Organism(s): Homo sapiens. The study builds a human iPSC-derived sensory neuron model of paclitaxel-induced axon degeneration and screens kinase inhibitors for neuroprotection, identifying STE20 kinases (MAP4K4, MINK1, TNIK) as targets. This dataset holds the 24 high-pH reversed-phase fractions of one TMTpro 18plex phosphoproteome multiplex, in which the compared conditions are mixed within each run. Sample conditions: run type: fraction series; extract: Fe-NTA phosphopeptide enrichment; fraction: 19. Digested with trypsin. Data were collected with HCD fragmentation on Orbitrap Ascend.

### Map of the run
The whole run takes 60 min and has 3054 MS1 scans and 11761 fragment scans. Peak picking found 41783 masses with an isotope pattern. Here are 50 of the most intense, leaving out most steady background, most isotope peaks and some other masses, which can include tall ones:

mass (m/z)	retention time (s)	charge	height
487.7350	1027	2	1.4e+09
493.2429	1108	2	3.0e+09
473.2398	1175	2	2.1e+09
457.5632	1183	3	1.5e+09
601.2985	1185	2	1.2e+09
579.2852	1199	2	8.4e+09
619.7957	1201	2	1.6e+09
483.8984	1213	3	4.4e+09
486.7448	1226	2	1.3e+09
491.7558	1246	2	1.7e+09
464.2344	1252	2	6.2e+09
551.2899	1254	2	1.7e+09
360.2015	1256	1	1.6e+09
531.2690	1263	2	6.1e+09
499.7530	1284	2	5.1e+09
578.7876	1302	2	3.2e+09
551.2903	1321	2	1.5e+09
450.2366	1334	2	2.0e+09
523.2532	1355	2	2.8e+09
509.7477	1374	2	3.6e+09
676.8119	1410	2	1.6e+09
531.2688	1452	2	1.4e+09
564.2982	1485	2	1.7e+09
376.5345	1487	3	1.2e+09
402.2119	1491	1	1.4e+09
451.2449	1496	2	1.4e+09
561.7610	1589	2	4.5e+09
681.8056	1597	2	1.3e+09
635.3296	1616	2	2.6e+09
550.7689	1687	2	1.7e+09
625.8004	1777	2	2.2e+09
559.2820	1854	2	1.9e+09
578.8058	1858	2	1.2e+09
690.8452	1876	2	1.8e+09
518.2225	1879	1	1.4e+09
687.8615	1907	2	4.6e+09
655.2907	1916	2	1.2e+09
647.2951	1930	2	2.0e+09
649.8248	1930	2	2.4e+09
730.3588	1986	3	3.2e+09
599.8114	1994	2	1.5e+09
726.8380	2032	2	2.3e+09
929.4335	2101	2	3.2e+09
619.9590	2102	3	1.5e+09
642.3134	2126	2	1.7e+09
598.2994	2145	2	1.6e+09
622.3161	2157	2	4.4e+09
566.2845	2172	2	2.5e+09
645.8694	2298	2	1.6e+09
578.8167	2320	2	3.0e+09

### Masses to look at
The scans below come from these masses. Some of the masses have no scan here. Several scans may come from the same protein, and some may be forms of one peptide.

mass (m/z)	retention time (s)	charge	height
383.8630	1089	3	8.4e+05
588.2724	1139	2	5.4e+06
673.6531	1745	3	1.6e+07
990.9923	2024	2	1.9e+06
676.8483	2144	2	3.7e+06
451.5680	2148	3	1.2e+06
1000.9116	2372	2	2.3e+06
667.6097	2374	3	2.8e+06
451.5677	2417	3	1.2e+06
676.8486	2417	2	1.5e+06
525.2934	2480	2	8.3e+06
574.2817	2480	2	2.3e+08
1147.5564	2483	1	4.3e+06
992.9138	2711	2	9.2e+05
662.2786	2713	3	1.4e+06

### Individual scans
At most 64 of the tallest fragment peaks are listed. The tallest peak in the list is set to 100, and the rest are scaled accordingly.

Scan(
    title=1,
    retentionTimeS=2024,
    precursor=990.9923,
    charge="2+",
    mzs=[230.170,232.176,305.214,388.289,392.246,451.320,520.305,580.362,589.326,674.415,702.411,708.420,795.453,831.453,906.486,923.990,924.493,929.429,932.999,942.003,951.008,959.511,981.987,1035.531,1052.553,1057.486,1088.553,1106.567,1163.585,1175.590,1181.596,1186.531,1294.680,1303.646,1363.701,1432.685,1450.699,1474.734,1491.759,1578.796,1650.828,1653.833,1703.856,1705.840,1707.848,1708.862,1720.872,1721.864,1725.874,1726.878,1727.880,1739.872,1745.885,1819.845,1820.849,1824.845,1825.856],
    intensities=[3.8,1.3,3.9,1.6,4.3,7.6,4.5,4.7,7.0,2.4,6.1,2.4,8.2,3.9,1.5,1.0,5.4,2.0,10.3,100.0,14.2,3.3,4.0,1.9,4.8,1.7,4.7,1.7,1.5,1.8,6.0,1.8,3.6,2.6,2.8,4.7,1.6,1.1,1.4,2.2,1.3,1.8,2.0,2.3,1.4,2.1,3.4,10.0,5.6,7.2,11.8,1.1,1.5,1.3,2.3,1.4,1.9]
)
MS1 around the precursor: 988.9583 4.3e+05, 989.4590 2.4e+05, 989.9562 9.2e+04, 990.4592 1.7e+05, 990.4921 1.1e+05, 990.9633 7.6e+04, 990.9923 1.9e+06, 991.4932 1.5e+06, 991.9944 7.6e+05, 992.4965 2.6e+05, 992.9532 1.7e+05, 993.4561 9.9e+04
Interpretation: (+304.21)-SQS(+79.97)IEQESQEK(+304.21) - 99%
What each peak is: y1 = 451.320, y2 = 580.362, y3 = 708.420, y4 = 795.453, y5 = 924.493, y6 = 1052.553, y7 = 1181.596, y8 = 1294.680, b1 = 392.246, b2 = 520.305, b5 = 929.429, b6 = 1057.486, b7 = 1186.531, y5-18 = 906.486, y6-17 = 1035.531, y7-18 = 1163.585, y9-98 = 1363.701, y10-98 = 1491.759, b3-98 = 589.326, b4-98 = 702.411, b5-98 = 831.453, b6-98 = 959.511, b7-98 = 1088.553, b8-98 = 1175.590, b9-98 = 1303.646, b10-98 = 1432.685, prec-98^2 = 942.003, prec-18^2 = 981.987, cleaved tag = 305.214

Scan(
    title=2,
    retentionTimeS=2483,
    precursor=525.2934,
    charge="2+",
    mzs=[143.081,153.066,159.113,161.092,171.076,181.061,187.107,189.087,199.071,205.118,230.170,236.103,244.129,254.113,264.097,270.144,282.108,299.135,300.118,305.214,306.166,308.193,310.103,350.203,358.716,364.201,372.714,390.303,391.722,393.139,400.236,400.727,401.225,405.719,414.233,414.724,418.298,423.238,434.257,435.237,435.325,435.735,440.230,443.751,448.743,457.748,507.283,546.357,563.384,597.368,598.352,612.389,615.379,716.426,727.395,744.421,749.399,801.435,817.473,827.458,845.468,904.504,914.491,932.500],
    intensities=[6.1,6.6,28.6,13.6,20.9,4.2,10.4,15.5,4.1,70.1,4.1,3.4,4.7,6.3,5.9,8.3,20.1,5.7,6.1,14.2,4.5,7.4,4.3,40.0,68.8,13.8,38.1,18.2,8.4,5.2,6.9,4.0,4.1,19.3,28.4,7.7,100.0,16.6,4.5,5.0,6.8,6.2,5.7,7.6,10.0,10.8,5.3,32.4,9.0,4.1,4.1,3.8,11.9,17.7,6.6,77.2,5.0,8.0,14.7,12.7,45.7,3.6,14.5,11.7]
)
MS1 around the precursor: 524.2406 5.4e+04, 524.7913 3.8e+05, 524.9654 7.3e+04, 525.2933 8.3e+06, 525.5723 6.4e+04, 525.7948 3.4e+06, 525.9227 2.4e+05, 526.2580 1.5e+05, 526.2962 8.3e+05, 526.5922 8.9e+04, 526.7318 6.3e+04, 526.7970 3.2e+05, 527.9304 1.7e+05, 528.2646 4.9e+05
Interpretation: (+304.21)-LQS(-18.01)ETSV - 90%
What each peak is: y2 = 205.118, y3 = 306.166, b1 = 418.298, b2 = 546.357, b3 = 615.379, b4 = 744.421, b5 = 845.468, b6 = 932.500, y2-18 = 187.107, b3-18 = 597.368, b3-17 = 598.352, b4-17 = 727.395, b5-18 = 827.458, b6-18 = 914.491, a1 = 390.303, a4 = 716.426, a5 = 817.473, a6 = 904.504, int(TS-28) = 161.092, int(S(-18.01)E-28) = 171.076, int(S(-18.01)E-18) = 181.061, int(TS) = 189.087, int(S(-18.01)E) = 199.071, int(S(-18.01)ET-18) = 282.108, int(S(-18.01)ET) = 300.118, cleaved tag = 305.214

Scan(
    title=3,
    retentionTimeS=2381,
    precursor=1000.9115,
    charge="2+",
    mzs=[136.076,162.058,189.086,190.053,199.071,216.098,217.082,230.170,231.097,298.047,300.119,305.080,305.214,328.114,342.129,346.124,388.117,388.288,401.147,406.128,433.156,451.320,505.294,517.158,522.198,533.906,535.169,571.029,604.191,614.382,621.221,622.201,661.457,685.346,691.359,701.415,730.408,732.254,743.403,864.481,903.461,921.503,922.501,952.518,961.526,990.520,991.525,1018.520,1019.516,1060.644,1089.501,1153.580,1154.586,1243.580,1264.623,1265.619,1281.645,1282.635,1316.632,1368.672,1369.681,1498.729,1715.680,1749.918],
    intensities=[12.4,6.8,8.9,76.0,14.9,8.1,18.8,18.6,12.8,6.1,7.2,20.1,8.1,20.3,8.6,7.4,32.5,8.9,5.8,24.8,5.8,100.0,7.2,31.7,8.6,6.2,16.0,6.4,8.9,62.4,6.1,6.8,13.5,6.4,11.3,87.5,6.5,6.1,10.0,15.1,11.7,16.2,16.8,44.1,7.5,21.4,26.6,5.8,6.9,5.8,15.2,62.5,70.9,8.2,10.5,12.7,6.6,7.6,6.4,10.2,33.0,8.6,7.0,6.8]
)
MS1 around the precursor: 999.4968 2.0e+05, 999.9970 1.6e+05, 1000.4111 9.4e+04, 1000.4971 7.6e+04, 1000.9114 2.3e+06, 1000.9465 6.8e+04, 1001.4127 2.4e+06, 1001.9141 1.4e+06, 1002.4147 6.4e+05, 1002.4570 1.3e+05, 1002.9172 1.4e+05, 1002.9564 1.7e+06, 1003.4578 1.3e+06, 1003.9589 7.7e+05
Interpretation: (+42.01)-M(+15.99)DTESQYS(+79.97)GYSYK(+304.21) - 99%
What each peak is: y1 = 451.320, y2 = 614.382, y3 = 701.415, y4 = 864.481, y5 = 921.503, b1 = 190.053, b2 = 305.080, b3 = 406.128, b4 = 535.169, b5 = 622.201, y6-98 = 990.520, y7-98 = 1153.580, y8-98 = 1281.645, y9-98 = 1368.672, b3-64 = 342.129, b3-18 = 388.117, b4-18 = 517.158, b5-18 = 604.191, b6-18 = 732.254, a1 = 162.058, int(DT-28) = 189.086, int(DT-18) = 199.071, int(SQ) = 216.098, int(DT) = 217.082, int(TE) = 231.097, int(DTE-18) = 328.114, int(DTE) = 346.124, int(DTES) = 433.156, immonium Y = 136.076, cleaved tag = 305.214, y5 13C = 922.501, y6-98 13C = 991.525, y7-98 13C = 1154.586

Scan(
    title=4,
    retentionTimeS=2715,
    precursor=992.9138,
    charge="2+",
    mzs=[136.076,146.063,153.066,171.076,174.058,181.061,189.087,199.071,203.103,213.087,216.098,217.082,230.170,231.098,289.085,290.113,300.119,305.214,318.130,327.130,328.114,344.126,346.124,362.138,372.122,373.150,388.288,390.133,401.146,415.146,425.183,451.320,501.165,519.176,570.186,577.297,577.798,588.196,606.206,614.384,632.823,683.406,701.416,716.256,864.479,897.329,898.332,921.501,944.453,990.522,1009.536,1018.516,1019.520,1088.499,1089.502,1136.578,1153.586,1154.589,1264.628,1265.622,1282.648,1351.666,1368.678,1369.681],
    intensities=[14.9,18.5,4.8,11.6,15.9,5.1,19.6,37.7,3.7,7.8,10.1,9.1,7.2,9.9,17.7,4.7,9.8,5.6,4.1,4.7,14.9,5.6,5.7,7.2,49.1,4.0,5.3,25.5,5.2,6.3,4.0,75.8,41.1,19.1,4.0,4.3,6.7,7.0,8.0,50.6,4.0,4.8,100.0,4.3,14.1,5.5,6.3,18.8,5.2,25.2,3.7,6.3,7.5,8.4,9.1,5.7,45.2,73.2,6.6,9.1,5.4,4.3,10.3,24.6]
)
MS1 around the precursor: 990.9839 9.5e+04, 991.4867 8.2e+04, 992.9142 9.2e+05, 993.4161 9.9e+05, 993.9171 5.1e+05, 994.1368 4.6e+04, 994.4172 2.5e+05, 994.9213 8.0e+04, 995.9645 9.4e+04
Against scan 3, this peptide measures about 16.00 Da lighter. The peaks in common include scan 3's y1, y2, y3, y4 and y5. Shifted by that mass: scan 3's b1 to 174.058, b2 to 289.085, b3 to 390.133, b4 to 519.176, b5 to 606.206.
Interpretation: (+42.01)-MDTESQYS(+79.97)GYSYK(+304.21) - 99%
What each peak is: y1 = 451.320, y2 = 614.384, y3 = 701.416, y4 = 864.479, y5 = 921.501, y6 = 1088.499, b1 = 174.058, b2 = 289.085, b3 = 390.133, b4 = 519.176, b5 = 606.206, b7 = 897.329, y3-18 = 683.406, y6-98 = 990.522, y7-98 = 1153.586, y7-98^2 = 577.297, y9-98 = 1368.678, b3-18 = 372.122, b4-18 = 501.165, b5-18 = 588.196, b6-18 = 716.256, a1 = 146.063, a3 = 362.138, int(DT-28) = 189.087, int(DT-18) = 199.071, int(TE-28) = 203.103, int(TE-18) = 213.087, int(SQ) = 216.098, int(DT) = 217.082, int(TE) = 231.098, int(TES-18) = 300.119, int(TES) = 318.130, int(DTE-18) = 328.114, int(DTE) = 346.124, immonium Y = 136.076, cleaved tag = 305.214, b7 13C = 898.332, y6 13C = 1089.502

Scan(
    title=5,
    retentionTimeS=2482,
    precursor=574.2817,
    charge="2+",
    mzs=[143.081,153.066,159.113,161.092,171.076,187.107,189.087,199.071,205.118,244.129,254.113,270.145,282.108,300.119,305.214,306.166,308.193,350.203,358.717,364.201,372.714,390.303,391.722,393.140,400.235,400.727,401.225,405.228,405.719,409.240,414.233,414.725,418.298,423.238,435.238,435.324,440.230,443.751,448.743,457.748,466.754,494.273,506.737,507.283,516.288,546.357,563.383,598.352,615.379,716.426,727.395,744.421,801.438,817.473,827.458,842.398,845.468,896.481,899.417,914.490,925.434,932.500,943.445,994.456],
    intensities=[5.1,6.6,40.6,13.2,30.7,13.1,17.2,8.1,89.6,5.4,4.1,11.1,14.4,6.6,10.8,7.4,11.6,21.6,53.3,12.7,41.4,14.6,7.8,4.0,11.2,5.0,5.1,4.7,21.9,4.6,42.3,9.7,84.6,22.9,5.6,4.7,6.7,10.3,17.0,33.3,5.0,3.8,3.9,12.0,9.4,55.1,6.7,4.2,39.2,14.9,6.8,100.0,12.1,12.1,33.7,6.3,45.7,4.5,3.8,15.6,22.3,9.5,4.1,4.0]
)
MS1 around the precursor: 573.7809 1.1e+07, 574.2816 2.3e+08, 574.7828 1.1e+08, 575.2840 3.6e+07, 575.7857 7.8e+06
Compared with scan 2, the neutral mass is about 97.98 Da heavier. Shared peaks include that scan's b1, b2, y2 and y3. Shifted by that mass: scan 2's b4 to 842.398, b5 to 943.445.
Interpretation: (+304.21)-LQS(+79.97)ETSV - 98%
What each peak is: y2 = 205.118, y3 = 306.166, b1 = 418.298, b2 = 546.357, b4 = 842.398, b5 = 943.445, y2-18 = 187.107, b3-98 = 615.379, b4-98 = 744.421, b5-98 = 845.468, b5-18 = 925.434, b6-98 = 932.500, a1 = 390.303, int(TS-28) = 161.092, int(TS-18) = 171.076, int(TS) = 189.087, cleaved tag = 305.214

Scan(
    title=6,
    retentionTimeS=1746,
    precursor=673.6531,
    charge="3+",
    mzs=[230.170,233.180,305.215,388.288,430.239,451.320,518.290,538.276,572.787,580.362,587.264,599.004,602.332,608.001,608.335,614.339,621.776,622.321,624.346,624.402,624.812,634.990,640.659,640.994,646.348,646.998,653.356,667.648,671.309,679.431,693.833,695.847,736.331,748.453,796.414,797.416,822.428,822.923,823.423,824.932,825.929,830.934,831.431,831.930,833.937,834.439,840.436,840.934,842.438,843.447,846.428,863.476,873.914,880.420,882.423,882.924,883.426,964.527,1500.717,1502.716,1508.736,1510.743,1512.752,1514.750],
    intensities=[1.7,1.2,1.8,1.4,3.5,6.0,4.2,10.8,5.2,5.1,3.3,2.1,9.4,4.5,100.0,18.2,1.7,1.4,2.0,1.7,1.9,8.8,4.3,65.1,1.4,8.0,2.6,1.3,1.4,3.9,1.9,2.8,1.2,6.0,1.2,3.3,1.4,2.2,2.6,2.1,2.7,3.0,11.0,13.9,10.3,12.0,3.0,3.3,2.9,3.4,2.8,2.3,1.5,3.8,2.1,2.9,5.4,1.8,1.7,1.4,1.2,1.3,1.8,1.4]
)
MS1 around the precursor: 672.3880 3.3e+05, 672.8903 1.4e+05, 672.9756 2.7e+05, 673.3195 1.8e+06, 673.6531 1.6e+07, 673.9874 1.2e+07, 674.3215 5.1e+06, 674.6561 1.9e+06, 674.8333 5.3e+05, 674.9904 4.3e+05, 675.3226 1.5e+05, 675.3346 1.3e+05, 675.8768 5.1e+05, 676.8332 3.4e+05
Interpretation: (+304.21)-SGS(+79.97)QGRTDS(+79.97)VEK(+304.21) - 50%; else (+304.21)-S(+79.97)GSQGRTDS(+79.97)VEK(+304.21) - 50%
Localization is not certain.
What each peak is, taking the likeliest candidate: y1 = 451.320, y2 = 580.362, y3 = 679.431, y4 = 846.428, b8^2 = 587.264, y4-98 = 748.453, y5-98 = 863.476, y6-98 = 964.527, y9-98^2 = 653.356, y9-17^2 = 693.833, b3-98 = 518.290, b4-98 = 646.348, b6-98^2 = 430.239, b8-98^2 = 538.276, b9-98^2 = 621.776, b10-98^2 = 671.309, prec-98^3 = 640.994, prec-18^3 = 667.648, cleaved tag = 305.215

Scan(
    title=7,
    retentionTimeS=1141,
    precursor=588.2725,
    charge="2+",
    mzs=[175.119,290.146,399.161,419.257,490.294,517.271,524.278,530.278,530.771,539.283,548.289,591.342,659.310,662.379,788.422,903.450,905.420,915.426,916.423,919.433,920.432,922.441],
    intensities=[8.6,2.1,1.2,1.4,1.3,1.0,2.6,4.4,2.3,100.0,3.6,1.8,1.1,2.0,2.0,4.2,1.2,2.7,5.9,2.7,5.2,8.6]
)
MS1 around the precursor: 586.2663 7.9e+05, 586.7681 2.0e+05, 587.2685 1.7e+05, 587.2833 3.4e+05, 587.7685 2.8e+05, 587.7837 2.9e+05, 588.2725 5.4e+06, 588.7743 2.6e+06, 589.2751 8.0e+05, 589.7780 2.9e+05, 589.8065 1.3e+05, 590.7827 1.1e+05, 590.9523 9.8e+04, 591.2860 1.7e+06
Interpretation: (+304.21)-NATAGS(+79.97)DR - 99%
What each peak is: y1 = 175.119, y2 = 290.146, b1 = 419.257, b2 = 490.294, b3 = 591.342, b4 = 662.379, y7-98 = 659.310, b6-98 = 788.422, b7-98 = 903.450, prec-98^2 = 539.283

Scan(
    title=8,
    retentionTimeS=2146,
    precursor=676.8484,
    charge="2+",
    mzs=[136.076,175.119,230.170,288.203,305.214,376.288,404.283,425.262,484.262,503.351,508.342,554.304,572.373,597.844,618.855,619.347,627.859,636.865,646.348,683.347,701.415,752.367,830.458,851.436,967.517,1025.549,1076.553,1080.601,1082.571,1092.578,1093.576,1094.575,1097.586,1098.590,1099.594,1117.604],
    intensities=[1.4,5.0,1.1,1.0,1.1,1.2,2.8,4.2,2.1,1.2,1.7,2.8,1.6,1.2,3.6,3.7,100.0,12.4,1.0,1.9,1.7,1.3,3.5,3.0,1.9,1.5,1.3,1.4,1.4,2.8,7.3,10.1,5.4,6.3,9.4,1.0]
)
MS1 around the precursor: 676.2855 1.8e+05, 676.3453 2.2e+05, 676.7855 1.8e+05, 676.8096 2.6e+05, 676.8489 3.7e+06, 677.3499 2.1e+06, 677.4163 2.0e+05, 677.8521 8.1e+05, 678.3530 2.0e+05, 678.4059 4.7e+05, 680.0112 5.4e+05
Interpretation: (+304.21)-VVS(+79.97)EEHLR - 99%
What each peak is: y1 = 175.119, y2 = 288.203, y3 = 425.262, y4 = 554.304, y5 = 683.347, b1 = 404.283, b2 = 503.351, y6-98 = 752.367, y7-98 = 851.436, b3-98 = 572.373, b4-98 = 701.415, b5-98 = 830.458, b6-98 = 967.517, b6-98^2 = 484.262, b7-98 = 1080.601, a1 = 376.288, prec-98^2 = 627.859, cleaved tag = 305.214

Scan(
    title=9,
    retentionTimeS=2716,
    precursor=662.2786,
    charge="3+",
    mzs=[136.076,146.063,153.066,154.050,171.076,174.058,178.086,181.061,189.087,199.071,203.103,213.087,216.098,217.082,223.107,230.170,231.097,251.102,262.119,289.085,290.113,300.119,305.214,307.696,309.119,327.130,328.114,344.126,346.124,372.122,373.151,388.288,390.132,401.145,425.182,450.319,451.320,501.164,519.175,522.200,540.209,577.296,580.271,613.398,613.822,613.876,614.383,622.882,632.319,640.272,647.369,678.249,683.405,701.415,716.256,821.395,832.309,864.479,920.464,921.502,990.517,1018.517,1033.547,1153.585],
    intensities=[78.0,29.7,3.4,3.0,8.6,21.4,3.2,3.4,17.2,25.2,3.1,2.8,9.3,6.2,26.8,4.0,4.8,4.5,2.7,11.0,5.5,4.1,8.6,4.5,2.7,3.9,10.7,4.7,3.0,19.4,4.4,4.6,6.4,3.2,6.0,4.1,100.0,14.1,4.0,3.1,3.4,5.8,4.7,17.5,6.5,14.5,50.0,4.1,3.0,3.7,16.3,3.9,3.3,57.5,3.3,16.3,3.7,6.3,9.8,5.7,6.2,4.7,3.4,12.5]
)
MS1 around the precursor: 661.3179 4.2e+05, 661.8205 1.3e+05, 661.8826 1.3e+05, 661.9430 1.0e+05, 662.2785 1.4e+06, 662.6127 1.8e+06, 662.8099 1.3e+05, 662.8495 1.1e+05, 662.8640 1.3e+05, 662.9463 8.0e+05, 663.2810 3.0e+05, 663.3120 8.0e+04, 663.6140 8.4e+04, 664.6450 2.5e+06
Same neutral mass as scan 4, at another charge and at about the same time. Recurring here: that scan's b2, b3, b4, y1, y2, y3, y4 and y5.
Interpretation: (+42.01)-MDTESQYS(+79.97)GYSYK(+304.21) - 98%
What each peak is: y1 = 451.320, y2 = 614.383, y2^2 = 307.696, y3 = 701.415, y4 = 864.479, y5 = 921.502, b1 = 174.058, b2 = 289.085, b3 = 390.132, b4 = 519.175, y3-18 = 683.405, y6-98 = 990.517, y7-98 = 1153.585, y7-98^2 = 577.296, b3-18 = 372.122, b4-18 = 501.164, b6-18 = 716.256, a1 = 146.063, int(DT-28) = 189.087, int(DT-18) = 199.071, int(TE-28) = 203.103, int(TE-18) = 213.087, int(SQ) = 216.098, int(DT) = 217.082, int(YS-28) = 223.107, int(TE) = 231.097, int(YS) = 251.102, int(DTE-18) = 328.114, int(DTE) = 346.124, immonium Y = 136.076, cleaved tag = 305.214

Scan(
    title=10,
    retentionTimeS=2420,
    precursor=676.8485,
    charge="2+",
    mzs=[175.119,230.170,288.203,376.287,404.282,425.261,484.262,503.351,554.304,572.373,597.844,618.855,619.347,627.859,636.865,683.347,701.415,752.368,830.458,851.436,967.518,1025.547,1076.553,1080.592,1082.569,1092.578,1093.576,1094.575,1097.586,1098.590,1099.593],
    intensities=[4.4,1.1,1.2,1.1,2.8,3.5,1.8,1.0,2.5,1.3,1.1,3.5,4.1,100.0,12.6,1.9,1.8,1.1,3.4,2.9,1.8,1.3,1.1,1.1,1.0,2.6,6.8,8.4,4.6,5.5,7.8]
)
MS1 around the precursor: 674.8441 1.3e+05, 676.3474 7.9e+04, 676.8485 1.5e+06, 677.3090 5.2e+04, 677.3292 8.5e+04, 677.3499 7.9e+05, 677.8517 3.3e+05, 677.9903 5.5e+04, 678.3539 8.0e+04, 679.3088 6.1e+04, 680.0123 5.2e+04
Same precursor as scan 8, but 5 min later. Recurring here: that scan's b1, b2, y1, y2, y3, y4 and y5.
Interpretation: (+304.21)-VVS(+79.97)EEHLR - 99%
What each peak is: y1 = 175.119, y2 = 288.203, y3 = 425.261, y4 = 554.304, y5 = 683.347, b1 = 404.282, b2 = 503.351, y6-98 = 752.368, y7-98 = 851.436, b3-98 = 572.373, b4-98 = 701.415, b5-98 = 830.458, b6-98 = 967.518, b6-98^2 = 484.262, b7-98 = 1080.592, a1 = 376.287, prec-98^2 = 627.859

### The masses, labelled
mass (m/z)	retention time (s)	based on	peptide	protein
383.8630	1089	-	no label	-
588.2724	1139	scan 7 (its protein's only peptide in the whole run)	(+304.21)-NATAGS(+79.97)DR	ARL14EP (rests on one peptide)
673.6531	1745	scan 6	(+304.21)-SGS(+79.97)QGRTDS(+79.97)VEK(+304.21) (site uncertain)	PRPF38B
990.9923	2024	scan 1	(+304.21)-SQS(+79.97)IEQESQEK(+304.21)	PRPF38B
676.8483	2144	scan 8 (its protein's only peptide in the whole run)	(+304.21)-VVS(+79.97)EEHLR	CHIC1 (rests on one peptide)
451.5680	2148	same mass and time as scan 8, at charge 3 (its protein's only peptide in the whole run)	(+304.21)-VVS(+79.97)EEHLR	CHIC1 (rests on one peptide)
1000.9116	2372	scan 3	(+42.01)-M(+15.99)DTESQYS(+79.97)GYSYK(+304.21)	VANGL2
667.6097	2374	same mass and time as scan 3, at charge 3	(+42.01)-M(+15.99)DTESQYS(+79.97)GYSYK(+304.21)	VANGL2
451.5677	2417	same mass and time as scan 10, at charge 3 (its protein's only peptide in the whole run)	(+304.21)-VVS(+79.97)EEHLR	CHIC1 (rests on one peptide)
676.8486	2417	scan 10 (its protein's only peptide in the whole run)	(+304.21)-VVS(+79.97)EEHLR	CHIC1 (rests on one peptide)
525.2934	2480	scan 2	(+304.21)-LQS(-18.01)ETSV	VANGL2 (or a close relative)
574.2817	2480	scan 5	(+304.21)-LQS(+79.97)ETSV	VANGL2 (or a close relative)
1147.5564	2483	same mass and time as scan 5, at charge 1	(+304.21)-LQS(+79.97)ETSV	VANGL2 (or a close relative)
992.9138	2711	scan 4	(+42.01)-MDTESQYS(+79.97)GYSYK(+304.21)	VANGL2
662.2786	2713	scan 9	(+42.01)-MDTESQYS(+79.97)GYSYK(+304.21)	VANGL2

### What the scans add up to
- Scans 1 and 6: 2 peptides of Pre-mRNA-splicing factor 38B (PRPF38B, Q5VTL8). These scans cover residues 473-484 and 527-537 of its 546 residues.
- Scans 2, 3, 4, 5 and 9: 2 peptides of Vang-like protein 2 (VANGL2, Q9ULK5). These scans cover residues 1-13 and 515-521 of its 521 residues. 1 of the peptides could also come from a close relative.